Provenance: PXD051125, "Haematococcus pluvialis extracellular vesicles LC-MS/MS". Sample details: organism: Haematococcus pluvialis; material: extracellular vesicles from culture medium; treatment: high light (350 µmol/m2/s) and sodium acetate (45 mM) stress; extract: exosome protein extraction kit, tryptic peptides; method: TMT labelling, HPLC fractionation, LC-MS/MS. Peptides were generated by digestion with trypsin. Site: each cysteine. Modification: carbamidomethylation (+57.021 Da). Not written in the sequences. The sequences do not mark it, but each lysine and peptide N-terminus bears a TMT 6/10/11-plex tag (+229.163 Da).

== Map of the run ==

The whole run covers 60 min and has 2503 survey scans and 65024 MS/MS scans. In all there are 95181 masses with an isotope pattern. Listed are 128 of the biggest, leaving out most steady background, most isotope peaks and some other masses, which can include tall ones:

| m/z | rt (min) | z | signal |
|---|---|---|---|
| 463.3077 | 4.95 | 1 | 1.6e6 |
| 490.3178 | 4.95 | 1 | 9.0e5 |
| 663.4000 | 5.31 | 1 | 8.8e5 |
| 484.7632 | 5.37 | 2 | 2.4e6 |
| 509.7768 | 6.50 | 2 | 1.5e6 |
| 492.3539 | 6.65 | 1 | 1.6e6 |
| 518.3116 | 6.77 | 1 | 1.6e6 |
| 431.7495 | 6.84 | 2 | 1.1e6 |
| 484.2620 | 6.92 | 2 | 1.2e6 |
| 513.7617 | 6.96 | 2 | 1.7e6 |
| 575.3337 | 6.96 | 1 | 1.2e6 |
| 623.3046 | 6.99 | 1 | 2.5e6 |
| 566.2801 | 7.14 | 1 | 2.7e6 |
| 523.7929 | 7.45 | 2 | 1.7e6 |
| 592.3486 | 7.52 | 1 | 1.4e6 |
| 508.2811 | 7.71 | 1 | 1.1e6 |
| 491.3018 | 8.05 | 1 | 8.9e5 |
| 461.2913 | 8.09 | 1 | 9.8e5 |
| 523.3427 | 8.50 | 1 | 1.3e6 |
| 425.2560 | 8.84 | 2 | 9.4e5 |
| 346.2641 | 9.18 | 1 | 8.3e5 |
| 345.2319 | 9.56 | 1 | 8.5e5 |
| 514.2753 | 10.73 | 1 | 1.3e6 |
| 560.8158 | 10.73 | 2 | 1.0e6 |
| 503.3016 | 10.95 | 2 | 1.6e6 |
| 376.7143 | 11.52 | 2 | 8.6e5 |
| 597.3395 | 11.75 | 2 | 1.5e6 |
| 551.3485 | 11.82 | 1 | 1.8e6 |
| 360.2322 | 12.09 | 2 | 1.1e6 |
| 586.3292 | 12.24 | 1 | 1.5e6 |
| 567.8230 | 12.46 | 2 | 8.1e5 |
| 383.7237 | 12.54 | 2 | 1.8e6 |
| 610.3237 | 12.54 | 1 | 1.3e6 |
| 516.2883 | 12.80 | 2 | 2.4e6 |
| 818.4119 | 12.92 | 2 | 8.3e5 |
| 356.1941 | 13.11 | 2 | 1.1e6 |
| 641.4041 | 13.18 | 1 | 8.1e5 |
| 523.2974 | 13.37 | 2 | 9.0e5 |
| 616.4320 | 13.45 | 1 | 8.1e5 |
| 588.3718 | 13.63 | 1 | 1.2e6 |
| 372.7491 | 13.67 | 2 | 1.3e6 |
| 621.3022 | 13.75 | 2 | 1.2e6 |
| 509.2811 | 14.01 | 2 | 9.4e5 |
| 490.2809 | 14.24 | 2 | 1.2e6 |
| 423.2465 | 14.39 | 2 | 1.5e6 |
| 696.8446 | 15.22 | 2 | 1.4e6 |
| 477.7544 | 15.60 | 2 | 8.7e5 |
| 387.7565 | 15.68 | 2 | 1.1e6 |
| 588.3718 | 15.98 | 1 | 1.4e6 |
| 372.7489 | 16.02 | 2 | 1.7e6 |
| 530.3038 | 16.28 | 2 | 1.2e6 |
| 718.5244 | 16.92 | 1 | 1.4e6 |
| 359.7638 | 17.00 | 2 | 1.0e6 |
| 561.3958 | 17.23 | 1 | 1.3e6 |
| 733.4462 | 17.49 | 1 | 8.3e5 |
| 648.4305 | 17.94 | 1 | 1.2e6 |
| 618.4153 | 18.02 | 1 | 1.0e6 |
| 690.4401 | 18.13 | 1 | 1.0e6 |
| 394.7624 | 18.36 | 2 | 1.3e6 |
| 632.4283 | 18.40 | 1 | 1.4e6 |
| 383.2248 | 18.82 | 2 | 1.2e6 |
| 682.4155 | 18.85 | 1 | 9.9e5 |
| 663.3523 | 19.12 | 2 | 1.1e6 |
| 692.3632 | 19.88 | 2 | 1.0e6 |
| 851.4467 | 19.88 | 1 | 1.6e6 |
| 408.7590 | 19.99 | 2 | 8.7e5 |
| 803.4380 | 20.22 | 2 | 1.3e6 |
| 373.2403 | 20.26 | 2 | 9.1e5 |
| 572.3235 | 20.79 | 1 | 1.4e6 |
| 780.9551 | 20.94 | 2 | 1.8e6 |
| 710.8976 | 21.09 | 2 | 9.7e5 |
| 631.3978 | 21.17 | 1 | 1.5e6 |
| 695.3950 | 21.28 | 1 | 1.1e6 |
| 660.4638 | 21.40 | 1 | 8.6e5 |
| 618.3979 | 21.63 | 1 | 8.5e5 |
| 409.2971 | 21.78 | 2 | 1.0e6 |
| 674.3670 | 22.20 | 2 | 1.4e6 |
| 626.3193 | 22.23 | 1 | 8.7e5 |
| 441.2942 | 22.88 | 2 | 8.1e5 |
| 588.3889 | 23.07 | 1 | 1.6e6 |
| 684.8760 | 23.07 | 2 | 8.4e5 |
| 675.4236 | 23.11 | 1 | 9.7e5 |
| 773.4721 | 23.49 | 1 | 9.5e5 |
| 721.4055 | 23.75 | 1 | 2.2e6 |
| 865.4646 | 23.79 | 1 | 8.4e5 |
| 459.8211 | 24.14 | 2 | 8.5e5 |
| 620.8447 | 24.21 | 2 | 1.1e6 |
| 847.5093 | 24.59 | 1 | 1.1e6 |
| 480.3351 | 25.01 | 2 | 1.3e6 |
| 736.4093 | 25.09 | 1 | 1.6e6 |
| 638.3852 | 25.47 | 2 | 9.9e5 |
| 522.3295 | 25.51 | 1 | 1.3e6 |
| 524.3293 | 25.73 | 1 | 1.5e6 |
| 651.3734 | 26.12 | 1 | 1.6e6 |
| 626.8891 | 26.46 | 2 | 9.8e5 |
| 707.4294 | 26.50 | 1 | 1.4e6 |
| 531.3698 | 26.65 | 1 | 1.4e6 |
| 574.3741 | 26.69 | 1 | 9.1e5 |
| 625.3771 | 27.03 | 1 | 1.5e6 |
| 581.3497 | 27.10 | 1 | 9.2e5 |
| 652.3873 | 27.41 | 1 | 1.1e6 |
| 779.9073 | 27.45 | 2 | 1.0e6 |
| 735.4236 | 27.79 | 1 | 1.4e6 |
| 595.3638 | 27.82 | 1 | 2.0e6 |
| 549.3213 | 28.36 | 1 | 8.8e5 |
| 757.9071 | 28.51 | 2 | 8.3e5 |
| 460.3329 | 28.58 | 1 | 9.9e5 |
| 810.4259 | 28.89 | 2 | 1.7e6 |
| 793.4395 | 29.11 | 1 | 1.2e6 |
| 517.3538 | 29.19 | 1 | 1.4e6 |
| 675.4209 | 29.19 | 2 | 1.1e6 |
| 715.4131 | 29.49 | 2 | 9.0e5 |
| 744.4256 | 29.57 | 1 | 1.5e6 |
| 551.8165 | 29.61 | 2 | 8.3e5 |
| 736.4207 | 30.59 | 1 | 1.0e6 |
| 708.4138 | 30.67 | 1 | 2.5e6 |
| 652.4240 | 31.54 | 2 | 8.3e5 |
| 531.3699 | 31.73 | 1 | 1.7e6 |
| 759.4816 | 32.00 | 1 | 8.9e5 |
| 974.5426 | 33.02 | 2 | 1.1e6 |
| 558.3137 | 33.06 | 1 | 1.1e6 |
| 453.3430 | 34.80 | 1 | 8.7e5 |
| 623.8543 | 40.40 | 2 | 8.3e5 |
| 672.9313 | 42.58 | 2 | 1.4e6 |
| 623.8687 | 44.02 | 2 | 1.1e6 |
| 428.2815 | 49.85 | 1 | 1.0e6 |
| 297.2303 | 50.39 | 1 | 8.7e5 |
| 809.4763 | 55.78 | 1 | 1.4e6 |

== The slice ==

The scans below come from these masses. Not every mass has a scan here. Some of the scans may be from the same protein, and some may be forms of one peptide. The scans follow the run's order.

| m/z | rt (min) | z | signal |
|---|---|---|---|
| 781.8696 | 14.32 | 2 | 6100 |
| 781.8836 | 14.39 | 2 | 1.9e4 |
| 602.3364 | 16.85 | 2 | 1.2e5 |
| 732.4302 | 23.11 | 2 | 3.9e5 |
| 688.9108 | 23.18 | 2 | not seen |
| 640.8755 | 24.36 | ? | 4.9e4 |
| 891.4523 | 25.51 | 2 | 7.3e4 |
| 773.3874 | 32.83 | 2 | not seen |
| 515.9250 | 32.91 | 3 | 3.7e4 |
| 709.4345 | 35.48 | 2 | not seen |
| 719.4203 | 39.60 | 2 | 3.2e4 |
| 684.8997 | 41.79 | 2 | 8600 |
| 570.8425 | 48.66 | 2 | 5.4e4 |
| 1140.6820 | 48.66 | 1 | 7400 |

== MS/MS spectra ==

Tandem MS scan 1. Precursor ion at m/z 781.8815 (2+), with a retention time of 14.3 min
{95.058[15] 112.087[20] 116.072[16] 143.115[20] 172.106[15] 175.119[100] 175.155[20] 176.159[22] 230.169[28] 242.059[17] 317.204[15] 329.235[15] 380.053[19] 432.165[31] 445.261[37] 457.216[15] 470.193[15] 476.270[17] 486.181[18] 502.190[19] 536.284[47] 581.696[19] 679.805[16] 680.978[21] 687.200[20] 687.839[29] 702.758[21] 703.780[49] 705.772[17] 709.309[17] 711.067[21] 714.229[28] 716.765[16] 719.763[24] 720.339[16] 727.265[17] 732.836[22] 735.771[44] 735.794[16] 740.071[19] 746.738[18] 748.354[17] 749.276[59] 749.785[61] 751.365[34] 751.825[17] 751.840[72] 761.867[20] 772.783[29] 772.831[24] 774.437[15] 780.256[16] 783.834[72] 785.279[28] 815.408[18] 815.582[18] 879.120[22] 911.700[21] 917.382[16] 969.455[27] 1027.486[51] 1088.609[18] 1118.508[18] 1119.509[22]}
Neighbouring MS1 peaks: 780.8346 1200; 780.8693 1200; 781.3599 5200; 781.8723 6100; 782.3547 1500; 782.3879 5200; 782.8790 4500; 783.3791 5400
Hits:
- SQPGSEPDTPYR - fairly high, 90%
From: Uncharacterized protein (HaLaN_25690, A0A6A0A0I5, Haematococcus lacustris)
Matched peaks: 112.087 immonium R-NH3 | 175.119 y1 | 230.169 cleaved tag | 317.204 b1 | 445.261 b2 | 536.284 y4 | 748.354 y6 | 815.408 b6 | 1027.486 b8 | 1118.508 y10 | 1119.509 y10 isotope

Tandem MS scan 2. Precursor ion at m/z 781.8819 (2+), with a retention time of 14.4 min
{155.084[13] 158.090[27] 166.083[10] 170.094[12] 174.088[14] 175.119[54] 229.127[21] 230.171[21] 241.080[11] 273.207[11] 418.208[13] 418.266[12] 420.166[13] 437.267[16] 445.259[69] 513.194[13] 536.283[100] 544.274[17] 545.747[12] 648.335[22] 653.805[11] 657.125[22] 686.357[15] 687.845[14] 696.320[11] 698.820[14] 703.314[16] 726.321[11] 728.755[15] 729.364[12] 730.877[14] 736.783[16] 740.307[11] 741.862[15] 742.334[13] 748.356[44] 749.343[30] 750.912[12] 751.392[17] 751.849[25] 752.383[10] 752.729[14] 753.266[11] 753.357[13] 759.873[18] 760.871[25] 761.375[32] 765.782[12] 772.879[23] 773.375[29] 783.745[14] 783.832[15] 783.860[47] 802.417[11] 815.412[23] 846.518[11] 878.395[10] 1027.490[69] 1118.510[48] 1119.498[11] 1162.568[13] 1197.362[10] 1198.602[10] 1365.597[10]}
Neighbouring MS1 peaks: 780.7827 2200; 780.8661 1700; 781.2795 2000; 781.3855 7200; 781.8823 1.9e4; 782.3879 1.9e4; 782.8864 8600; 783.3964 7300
The same precursor as scan 1 and at about the same time. The peaks in common include scan 1's b2, b6, b8, y1, y4, y6 and y10.
Hits:
- SQPGSEPDTPYR - fairly high, 90%
From: Uncharacterized protein (HaLaN_25690, A0A6A0A0I5, Haematococcus lacustris)
Matched peaks: 158.090 y1-NH3 | 175.119 y1 | 230.171 cleaved tag | 418.208 y3-NH3 | 445.259 b2 | 536.283 y4 | 686.357 b5 | 748.356 y6 | 772.879 parent-H2O++ | 773.375 parent-NH3++ | 815.412 b6 | 1027.490 b8 | 1118.510 y10

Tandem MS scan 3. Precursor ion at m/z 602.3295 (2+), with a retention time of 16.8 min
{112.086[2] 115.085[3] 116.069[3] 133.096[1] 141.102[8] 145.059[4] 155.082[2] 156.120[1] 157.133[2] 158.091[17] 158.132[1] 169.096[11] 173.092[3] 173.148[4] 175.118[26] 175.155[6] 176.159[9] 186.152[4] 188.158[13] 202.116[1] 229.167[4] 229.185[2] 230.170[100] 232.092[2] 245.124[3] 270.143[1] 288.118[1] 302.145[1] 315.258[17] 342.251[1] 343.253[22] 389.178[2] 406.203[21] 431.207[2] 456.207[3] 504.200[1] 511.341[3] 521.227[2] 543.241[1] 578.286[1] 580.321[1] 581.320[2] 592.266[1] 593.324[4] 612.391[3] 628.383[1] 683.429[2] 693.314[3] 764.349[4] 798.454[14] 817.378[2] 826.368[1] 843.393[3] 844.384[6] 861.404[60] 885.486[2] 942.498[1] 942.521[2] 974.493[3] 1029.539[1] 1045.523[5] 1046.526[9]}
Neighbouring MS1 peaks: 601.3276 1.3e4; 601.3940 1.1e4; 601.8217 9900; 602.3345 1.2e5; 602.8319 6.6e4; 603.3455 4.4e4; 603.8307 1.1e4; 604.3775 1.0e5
Hits:
- IPATADSGSR - high, 99%
From: Nuclear pore protein (HaLaN_31132, A0A6A0AGB7, Haematococcus lacustris)
Matched peaks: 112.086 immonium R-NH3 | 141.102 internal PA-CO | 145.059 internal SG | 155.082 internal AT-H2O | 158.091 y1-NH3 | 169.096 internal PA | 173.092 internal AT | 175.118 y1 | 230.170 cleaved tag | 232.092 internal SGS | 245.124 y2-NH3 | 270.143 internal PAT | 288.118 internal TAD | 302.145 y3-NH3 | 315.258 a1 | 343.253 b1 | 389.178 y4-NH3 | 406.203 y4 | 431.207 y9++ | 456.207 internal PATAD | 504.200 y5-NH3 | 511.341 b3 | 521.227 y5 | 543.241 internal PATADS | 592.266 y6 | 593.324 parent-H2O++ | 612.391 b4 | 683.429 b5 | 693.314 y7 | 764.349 y8 | 798.454 b6 | 843.393 y9-H2O | 844.384 y9-NH3 | 861.404 y9 | 885.486 b7 | 942.498 b8 | 1029.539 b9

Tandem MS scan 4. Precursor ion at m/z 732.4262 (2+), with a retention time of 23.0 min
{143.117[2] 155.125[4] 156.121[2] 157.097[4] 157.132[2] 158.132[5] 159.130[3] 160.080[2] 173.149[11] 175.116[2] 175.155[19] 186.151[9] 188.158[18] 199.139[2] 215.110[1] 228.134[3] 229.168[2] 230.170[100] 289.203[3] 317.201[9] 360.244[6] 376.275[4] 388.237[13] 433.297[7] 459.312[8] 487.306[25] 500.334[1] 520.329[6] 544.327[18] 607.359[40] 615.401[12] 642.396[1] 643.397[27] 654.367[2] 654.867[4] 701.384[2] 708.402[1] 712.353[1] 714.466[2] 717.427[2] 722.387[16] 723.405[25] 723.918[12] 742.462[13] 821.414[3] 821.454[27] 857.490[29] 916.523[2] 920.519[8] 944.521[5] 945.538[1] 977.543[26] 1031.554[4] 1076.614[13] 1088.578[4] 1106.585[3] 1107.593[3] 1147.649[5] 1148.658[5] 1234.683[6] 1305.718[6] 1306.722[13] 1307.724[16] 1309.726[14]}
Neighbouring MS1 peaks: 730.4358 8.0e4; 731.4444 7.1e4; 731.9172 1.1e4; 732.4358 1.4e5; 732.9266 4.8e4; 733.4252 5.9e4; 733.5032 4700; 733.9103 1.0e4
Hits:
- SAVGVVDSSGK - high, 99%
From: CBS domain-containing protein (HaLaN_02028, A0A699YMF9, Haematococcus lacustris)
Matched peaks: 157.097 internal VG | 228.134 internal AVG | 230.170 cleaved tag | 289.203 a1 | 317.201 b1 | 360.244 a2 | 376.275 y1 | 388.237 b2 | 433.297 y2 | 459.312 a3 | 487.306 b3 | 520.329 y3 | 544.327 b4 | 607.359 y4 | 615.401 a5 | 643.397 b5 | 714.466 a6 | 722.387 y5 | 723.918 parent-NH3++ | 742.462 b6 | 821.454 y6 | 857.490 b7 | 916.523 a8 | 920.519 y7 | 944.521 b8 | 977.543 y8 | 1031.554 b9 | 1076.614 y9 | 1088.578 b10 | 1147.649 y10 | 1148.658 y10 isotope

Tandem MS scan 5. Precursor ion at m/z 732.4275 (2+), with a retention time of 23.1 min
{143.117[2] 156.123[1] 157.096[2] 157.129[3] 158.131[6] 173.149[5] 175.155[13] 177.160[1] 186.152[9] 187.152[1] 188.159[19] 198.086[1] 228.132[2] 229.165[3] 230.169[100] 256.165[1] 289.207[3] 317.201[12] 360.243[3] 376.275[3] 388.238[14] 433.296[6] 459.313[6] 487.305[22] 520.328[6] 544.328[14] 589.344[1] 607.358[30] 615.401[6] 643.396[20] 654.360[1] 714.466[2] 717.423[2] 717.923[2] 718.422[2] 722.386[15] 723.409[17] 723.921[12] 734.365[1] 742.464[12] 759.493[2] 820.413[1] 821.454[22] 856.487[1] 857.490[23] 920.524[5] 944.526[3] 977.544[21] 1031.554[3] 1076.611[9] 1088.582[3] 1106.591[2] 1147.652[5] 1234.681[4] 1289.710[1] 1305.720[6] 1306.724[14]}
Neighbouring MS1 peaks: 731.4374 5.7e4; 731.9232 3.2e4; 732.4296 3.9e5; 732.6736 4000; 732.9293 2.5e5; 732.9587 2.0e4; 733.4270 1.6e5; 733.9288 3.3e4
Same precursor as scan 4 and at about the same time. Shared peaks include scan 4's y3, y4, y5, y6, y7, y8, y9 and y10.
Hits:
- SAVGVVDSSGK - high, 99%
From: CBS domain-containing protein (HaLaN_02028, A0A699YMF9, Haematococcus lacustris)
Matched peaks: 157.096 internal VG | 228.132 internal AVG | 230.169 cleaved tag | 256.165 internal VGV | 289.207 a1 | 317.201 b1 | 360.243 a2 | 376.275 y1 | 388.238 b2 | 433.296 y2 | 459.313 a3 | 487.305 b3 | 520.328 y3 | 544.328 b4 | 589.344 y4-H2O | 607.358 y4 | 615.401 a5 | 643.396 b5 | 714.466 a6 | 722.386 y5 | 742.464 b6 | 821.454 y6 | 857.490 b7 | 920.524 y7 | 944.526 b8 | 977.544 y8 | 1031.554 b9 | 1076.611 y9 | 1088.582 b10 | 1147.652 y10

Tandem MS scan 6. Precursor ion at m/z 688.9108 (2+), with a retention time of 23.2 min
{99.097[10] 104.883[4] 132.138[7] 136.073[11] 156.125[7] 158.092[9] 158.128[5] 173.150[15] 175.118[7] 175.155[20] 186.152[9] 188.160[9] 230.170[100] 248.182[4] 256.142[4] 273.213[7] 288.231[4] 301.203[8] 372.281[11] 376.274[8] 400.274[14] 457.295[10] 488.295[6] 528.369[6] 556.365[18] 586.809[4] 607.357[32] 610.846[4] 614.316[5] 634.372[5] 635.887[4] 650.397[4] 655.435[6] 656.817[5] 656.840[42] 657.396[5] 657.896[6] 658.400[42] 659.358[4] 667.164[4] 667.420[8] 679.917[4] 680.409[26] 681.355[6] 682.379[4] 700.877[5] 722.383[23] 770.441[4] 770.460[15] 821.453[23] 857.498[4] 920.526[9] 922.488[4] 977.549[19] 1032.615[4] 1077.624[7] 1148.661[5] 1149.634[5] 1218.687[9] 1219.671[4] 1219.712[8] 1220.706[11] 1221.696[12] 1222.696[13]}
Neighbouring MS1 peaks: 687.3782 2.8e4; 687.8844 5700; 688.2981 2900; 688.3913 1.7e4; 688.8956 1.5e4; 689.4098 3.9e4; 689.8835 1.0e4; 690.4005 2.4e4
Compared with scan 4, the neutral mass is about 87.03 Da lighter. Recurring here: scan 4's y1, y4, y5, y6, y7 and y8. Moved by the same mass: that scan's b2 to 301.203 (b1 here), b3 to 400.274 (b2 here), b4 to 457.295 (b3 here), b5 to 556.365 (b4 here), b6 to 655.435 (b5 here).
Hits:
- AVGVVDSSGK - high, 99%
From: CBS domain-containing protein (HaLaN_02028, A0A699YMF9, Haematococcus lacustris)
Matched peaks: 230.170 cleaved tag | 273.213 a1 | 301.203 b1 | 372.281 a2 | 376.274 y1 | 400.274 b2 | 457.295 b3 | 528.369 a4 | 556.365 b4 | 607.357 y4 | 655.435 b5 | 679.917 parent-H2O++ | 680.409 parent-NH3++ | 722.383 y5 | 770.460 b6 | 821.453 y6 | 857.498 b7 | 920.526 y7 | 977.549 y8

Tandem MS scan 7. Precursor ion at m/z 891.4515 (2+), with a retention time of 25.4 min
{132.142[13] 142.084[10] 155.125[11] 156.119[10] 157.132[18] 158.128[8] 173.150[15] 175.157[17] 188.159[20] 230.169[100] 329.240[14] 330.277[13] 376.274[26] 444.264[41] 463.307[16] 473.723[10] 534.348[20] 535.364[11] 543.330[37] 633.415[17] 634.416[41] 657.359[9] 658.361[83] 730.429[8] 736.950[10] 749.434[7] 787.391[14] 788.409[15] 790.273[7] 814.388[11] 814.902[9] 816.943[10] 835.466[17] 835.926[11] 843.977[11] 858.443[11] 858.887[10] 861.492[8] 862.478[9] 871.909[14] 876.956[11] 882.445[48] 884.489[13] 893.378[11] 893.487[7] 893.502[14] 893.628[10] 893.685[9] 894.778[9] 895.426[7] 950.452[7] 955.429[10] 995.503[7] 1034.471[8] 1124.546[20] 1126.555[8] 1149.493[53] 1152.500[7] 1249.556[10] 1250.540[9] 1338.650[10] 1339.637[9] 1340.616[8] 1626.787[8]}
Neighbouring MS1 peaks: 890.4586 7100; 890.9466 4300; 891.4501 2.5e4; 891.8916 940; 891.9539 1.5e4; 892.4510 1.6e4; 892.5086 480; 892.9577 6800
Hits:
- VDVDECSDVASK - high, 99%
From: Thioredoxin domain-containing protein (HaLaN_01249, A0A699YI91, Haematococcus lacustris)
Matched peaks: 230.169 cleaved tag | 329.240 b1 | 376.274 y1 | 444.264 b2 | 463.307 y2 | 534.348 y3 | 543.330 b3 | 633.415 y4 | 658.361 b4 | 730.429 y5-H2O | 787.391 b5 | 835.466 y6 | 882.445 parent-H2O++ | 995.503 y7 | 1034.471 b7 | 1124.546 y8 | 1149.493 b8 | 1338.650 y10

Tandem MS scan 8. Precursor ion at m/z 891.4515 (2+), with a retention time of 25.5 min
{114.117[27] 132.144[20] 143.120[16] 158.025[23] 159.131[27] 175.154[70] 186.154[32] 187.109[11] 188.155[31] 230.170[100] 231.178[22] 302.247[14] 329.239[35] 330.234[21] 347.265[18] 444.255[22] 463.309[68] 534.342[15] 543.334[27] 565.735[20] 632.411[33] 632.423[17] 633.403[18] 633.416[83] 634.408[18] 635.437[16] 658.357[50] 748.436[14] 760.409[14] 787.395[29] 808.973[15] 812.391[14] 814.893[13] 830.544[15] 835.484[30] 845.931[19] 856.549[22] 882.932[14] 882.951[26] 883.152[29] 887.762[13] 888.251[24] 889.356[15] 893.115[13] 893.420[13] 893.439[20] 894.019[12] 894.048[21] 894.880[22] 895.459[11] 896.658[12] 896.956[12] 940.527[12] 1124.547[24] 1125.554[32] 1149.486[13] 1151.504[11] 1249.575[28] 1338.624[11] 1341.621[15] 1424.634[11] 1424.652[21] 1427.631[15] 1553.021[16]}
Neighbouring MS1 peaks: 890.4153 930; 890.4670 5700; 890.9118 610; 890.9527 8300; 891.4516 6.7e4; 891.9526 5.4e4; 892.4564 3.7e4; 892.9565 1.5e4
The same precursor as scan 7 and at about the same time. Recurring here: scan 7's b5, b8, y2, y3, y4, y6, y8 and y10.
Hits:
- VDVDECSDVASK - high, 99%
From: Thioredoxin domain-containing protein (HaLaN_01249, A0A699YI91, Haematococcus lacustris)
Matched peaks: 230.170 cleaved tag | 329.239 b1 | 463.309 y2 | 534.342 y3 | 543.334 b3 | 633.416 y4 | 658.357 b4 | 748.436 y5 | 787.395 b5 | 835.484 y6 | 882.932 parent-NH3++ | 1124.547 y8 | 1125.554 y8 isotope | 1149.486 b8 | 1338.624 y10

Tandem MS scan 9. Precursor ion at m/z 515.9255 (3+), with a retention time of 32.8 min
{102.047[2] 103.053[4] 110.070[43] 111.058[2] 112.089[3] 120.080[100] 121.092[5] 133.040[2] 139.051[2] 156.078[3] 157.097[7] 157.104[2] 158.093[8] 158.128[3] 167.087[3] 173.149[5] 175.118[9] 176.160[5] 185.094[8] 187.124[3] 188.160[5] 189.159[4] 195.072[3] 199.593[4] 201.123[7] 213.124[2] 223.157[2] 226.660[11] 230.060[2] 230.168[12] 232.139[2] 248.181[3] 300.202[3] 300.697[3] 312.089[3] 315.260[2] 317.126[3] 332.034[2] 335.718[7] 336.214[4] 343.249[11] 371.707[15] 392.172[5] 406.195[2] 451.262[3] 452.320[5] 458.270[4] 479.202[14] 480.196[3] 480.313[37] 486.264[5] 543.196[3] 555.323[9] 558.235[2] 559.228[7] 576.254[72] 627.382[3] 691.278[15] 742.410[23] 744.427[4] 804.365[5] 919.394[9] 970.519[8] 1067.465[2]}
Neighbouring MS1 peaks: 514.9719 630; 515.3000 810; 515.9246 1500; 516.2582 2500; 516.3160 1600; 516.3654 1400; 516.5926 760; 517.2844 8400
Hits:
- IHFDIDPSCGR - high, 99%
From: DUF3707 domain-containing protein (HaLaN_06928, A0A699YMV1, Haematococcus lacustris)
Matched peaks: 110.070 immonium H | 120.080 immonium F | 158.093 y1-NH3 | 175.118 y1 | 230.168 cleaved tag | 232.139 y2 | 315.260 a1 | 343.249 b1 | 371.707 b4++ | 392.172 y3 | 452.320 a2 | 479.202 y4 | 480.313 b2 | 558.235 y5-H2O | 559.228 y5-NH3 | 576.254 y5 | 627.382 b3 | 691.278 y6 | 742.410 b4 | 804.365 y7 | 919.394 y8 | 970.519 b6

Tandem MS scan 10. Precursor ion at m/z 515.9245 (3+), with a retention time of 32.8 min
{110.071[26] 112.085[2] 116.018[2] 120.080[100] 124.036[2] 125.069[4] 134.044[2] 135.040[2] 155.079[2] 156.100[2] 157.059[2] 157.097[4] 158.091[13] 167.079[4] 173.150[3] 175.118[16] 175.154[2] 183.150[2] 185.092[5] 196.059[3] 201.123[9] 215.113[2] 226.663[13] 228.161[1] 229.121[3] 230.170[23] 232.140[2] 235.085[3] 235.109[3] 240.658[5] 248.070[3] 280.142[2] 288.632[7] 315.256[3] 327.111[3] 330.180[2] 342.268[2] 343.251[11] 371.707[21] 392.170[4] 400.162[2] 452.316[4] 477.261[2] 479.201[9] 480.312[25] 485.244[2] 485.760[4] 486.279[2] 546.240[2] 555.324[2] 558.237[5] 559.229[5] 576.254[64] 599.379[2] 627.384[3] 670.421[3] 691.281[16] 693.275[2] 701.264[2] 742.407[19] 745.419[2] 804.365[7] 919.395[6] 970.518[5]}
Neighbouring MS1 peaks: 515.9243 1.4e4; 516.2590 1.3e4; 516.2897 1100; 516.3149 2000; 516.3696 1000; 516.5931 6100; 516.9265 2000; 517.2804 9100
Same precursor as scan 9 and at about the same time. Recurring here: scan 9's y1, y2, y3, y4, y5, y6, y7 and y8.
Hits:
- IHFDIDPSCGR - high, 99%
From: DUF3707 domain-containing protein (HaLaN_06928, A0A699YMV1, Haematococcus lacustris)
Matched peaks: 110.071 immonium H | 120.080 immonium F | 157.097 internal PS-CO | 158.091 y1-NH3 | 167.079 internal PS-H2O | 175.118 y1 | 185.092 internal PS | 215.113 y2-NH3 | 230.170 cleaved tag | 232.140 y2 | 240.658 b2++ | 248.070 internal SC | 288.632 y5++ | 315.256 a1 | 343.251 b1 | 371.707 b4++ | 392.170 y3 | 400.162 internal HFD | 452.316 a2 | 479.201 y4 | 480.312 b2 | 485.760 b6++ | 559.229 y5-NH3 | 576.254 y5 | 599.379 a3 | 627.384 b3 | 691.281 y6 | 742.407 b4 | 804.365 y7 | 919.395 y8 | 970.518 b6

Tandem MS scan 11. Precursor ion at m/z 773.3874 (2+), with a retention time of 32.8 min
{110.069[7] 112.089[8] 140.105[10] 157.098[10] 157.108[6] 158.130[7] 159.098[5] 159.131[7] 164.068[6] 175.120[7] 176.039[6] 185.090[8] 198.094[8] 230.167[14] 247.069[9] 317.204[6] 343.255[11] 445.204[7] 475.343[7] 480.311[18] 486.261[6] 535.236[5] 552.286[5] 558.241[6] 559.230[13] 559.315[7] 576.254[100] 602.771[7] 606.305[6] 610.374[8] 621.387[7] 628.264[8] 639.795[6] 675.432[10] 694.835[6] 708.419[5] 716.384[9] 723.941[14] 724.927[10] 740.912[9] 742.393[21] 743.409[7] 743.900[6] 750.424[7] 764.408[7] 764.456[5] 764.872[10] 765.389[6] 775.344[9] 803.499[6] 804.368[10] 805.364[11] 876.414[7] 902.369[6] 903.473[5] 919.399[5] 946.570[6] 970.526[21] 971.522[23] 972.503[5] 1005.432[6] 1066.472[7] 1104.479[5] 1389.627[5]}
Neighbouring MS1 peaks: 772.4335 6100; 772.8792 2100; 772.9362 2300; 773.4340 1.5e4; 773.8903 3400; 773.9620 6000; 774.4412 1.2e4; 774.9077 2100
The same neutral mass as scan 9, in a different charge state and at about the same time. The peaks in common include scan 9's b1, b2, b6, y1, y5, y7 and y8.
Hits:
- IHFDIDPSCGR - high, 99%
From: DUF3707 domain-containing protein (HaLaN_06928, A0A699YMV1, Haematococcus lacustris)
Matched peaks: 110.069 immonium H | 157.108 y1-H2O | 175.120 y1 | 343.255 b1 | 480.311 b2 | 558.241 y5-H2O | 559.230 y5-NH3 | 576.254 y5 | 764.872 parent-NH3++ | 804.368 y7 | 805.364 y7 isotope | 902.369 y8-NH3 | 919.399 y8 | 970.526 b6 | 971.522 b6 isotope | 1066.472 y9

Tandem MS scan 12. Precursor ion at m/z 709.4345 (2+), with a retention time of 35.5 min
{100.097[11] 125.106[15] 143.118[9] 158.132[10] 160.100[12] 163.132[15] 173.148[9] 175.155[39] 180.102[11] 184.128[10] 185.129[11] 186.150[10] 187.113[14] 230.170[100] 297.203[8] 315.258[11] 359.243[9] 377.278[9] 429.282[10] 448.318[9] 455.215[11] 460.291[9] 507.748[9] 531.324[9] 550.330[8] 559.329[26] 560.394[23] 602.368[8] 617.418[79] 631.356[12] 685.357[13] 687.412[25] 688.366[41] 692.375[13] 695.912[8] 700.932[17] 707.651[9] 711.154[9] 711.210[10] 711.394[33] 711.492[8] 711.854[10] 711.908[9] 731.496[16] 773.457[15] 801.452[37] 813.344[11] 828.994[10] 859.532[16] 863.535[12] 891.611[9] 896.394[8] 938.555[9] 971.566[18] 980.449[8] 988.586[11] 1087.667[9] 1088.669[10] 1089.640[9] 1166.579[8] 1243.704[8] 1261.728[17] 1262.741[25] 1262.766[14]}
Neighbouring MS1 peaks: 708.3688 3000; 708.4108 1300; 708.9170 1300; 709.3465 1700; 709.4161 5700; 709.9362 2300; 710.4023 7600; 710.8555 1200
Hits:
- TVEELGLAK - high, 99%
From: CBS domain-containing protein (HaLaN_02028, A0A699YMF9, Haematococcus lacustris)
Matched peaks: 230.170 cleaved tag | 359.243 y1-NH3 | 531.324 a3 | 559.329 b3 | 560.394 y3 | 617.418 y4 | 688.366 b4 | 700.932 parent-NH3++ | 773.457 a5 | 801.452 b5 | 859.532 y6 | 971.566 b7 | 988.586 y7 | 1087.667 y8 | 1088.669 y8 isotope

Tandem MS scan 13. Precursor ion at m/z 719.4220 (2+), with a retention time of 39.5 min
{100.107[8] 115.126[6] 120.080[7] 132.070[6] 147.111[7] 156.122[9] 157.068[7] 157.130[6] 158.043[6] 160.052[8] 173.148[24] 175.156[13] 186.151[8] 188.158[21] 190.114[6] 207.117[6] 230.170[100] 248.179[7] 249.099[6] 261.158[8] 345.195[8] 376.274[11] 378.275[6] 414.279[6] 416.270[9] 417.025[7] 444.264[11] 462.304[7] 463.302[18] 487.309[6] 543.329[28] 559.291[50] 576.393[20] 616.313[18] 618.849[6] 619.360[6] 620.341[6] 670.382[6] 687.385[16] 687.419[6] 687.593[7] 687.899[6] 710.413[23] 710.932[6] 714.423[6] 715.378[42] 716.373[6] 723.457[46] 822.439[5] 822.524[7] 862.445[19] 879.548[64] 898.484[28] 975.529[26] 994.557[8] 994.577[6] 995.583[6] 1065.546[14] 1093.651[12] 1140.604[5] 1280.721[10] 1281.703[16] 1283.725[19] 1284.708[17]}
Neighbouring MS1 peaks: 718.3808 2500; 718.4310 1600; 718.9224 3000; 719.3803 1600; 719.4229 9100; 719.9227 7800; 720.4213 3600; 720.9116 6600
Hits:
- DVDGVFLSK - high, 99%
Matched peaks: 120.080 immonium F | 230.170 cleaved tag | 261.158 internal FL | 345.195 b1 | 376.274 y1 | 416.270 a2 | 444.264 b2 | 463.302 y2 | 559.291 b3 | 576.393 y3 | 616.313 b4 | 687.385 a5 | 710.413 parent-H2O++ | 715.378 b5 | 723.457 y4 | 822.524 y5 | 862.445 b6 | 879.548 y6 | 975.529 b7 | 994.577 y7 | 995.583 y7 isotope | 1093.651 y8

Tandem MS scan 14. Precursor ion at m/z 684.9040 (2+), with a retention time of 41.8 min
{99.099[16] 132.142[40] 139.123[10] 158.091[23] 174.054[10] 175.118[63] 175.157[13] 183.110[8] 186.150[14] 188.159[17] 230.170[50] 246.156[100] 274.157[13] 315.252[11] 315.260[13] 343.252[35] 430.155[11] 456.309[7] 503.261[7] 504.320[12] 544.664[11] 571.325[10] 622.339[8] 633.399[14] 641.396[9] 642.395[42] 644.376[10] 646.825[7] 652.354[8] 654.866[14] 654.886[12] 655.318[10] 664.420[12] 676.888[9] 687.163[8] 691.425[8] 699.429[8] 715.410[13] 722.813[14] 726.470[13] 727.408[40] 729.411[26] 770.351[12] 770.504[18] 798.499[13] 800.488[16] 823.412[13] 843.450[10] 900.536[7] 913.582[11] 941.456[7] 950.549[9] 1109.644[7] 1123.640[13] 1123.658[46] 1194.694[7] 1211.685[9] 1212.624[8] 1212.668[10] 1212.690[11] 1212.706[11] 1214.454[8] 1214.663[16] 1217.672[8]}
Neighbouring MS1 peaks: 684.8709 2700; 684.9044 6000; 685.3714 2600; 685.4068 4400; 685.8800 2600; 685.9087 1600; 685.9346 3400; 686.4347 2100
Hits:
- LLADGVLPN[+0.9840]AR - high, 99%
From: CBS domain-containing protein (HaLaN_02028, A0A699YMF9, Haematococcus lacustris)
Matched peaks: 158.091 y1-NH3 | 175.118 y1 | 230.170 cleaved tag | 246.156 y2 | 315.260 a1 | 343.252 b1 | 571.325 y5 | 642.395 b4 | 699.429 b5 | 727.408 y7 | 798.499 b6 | 1123.658 b9 | 1194.694 b10

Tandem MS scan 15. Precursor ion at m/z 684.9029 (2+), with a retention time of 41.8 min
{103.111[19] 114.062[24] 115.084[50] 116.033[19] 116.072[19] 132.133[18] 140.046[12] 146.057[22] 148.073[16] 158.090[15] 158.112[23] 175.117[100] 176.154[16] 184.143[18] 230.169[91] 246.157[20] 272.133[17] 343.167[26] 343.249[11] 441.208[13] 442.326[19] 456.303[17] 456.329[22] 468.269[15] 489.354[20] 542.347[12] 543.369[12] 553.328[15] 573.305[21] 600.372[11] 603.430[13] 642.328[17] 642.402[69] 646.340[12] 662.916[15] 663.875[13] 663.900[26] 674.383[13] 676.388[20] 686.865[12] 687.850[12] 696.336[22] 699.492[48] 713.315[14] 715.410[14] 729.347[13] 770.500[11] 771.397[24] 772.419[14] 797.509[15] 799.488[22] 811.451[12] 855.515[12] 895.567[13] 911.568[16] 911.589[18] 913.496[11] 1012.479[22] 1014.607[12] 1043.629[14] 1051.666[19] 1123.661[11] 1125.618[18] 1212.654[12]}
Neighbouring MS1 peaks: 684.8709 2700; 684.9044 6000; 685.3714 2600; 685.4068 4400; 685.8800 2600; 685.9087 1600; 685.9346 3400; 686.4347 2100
Same precursor as scan 14 and at about the same time. The peaks in common include scan 14's b1, b4, b9, y1 and y2.
Hits:
- LLADGVLPN[+0.9840]AR - fairly high, 95%
From: CBS domain-containing protein (HaLaN_02028, A0A699YMF9, Haematococcus lacustris)
Matched peaks: 158.090 y1-NH3 | 175.117 y1 | 230.169 cleaved tag | 246.157 y2 | 343.167 y3-H2O | 343.249 b1 | 441.208 y4-NH3 | 456.329 b2 | 642.402 b4 | 676.388 parent-NH3++ | 911.568 b7 | 1123.661 b9

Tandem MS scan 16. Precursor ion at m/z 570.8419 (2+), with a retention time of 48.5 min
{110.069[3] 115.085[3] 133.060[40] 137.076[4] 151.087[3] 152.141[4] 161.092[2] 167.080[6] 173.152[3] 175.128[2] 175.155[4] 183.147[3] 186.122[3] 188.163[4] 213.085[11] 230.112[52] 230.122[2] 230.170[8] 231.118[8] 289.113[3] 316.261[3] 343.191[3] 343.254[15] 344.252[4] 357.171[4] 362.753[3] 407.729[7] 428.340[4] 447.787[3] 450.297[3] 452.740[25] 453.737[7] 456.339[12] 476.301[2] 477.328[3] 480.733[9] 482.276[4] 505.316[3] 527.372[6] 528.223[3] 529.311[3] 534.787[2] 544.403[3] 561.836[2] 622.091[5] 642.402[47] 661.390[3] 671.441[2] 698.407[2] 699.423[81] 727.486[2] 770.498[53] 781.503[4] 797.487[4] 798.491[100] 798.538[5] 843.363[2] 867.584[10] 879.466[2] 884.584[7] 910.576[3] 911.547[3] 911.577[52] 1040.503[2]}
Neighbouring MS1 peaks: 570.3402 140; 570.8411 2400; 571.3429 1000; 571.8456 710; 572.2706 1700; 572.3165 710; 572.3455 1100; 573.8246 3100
Relative to scan 15, the neutral mass is about 228.12 Da lighter. The peaks in common include scan 15's b1, b2, b4 and b7.
Hits:
- LLADGVLPN - high, 99%
From: CBS domain-containing protein (HaLaN_02028, A0A699YMF9, Haematococcus lacustris)
Matched peaks: 133.060 y1 | 213.085 y2-NH3 | 230.112 y2 | 230.170 cleaved tag | 343.254 b1 | 428.340 a2 | 456.339 b2 | 527.372 b3 | 561.836 parent-H2O++ | 642.402 b4 | 699.423 b5 | 770.498 a6 | 798.491 b6 | 911.577 b7

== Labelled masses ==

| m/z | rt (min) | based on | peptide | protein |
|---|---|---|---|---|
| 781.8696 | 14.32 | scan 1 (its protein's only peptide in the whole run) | SQPGSEPDTPYR | Uncharacterized protein (A0A6A0A0I5) (rests on one peptide) |
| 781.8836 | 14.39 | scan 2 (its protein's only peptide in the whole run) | SQPGSEPDTPYR | Uncharacterized protein (A0A6A0A0I5) (rests on one peptide) |
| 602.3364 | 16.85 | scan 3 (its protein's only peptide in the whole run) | IPATADSGSR | Nuclear pore protein (A0A6A0AGB7) (rests on one peptide) |
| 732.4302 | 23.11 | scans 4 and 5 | SAVGVVDSSGK | CBS domain-containing protein (A0A699YMF9) |
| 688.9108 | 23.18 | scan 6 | AVGVVDSSGK | CBS domain-containing protein (A0A699YMF9) |
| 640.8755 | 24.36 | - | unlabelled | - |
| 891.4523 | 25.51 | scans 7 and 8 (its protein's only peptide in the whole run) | VDVDECSDVASK | Thioredoxin domain-containing protein (A0A699YI91) (rests on one peptide) |
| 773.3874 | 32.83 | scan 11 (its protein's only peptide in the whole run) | IHFDIDPSCGR | DUF3707 domain-containing protein (A0A699YMV1) (rests on one peptide) |
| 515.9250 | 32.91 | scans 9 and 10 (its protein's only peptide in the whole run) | IHFDIDPSCGR | DUF3707 domain-containing protein (A0A699YMV1) (rests on one peptide) |
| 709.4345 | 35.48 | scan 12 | TVEELGLAK | CBS domain-containing protein (A0A699YMF9) |
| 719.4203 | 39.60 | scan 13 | DVDGVFLSK | - |
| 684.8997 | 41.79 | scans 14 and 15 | LLADGVLPN[+0.9840]AR | CBS domain-containing protein (A0A699YMF9) |
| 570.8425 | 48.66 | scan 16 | LLADGVLPN | CBS domain-containing protein (A0A699YMF9) |
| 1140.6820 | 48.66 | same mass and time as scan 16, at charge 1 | LLADGVLPN | CBS domain-containing protein (A0A699YMF9) |

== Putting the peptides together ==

- Scans 4, 5, 6, 12, 14, 15 and 16: 5 peptides of CBS domain-containing protein (HaLaN_02028, A0A699YMF9, Haematococcus lacustris). These scans cover residues 218-226, 251-261 and 289-299 of its 1035 residues.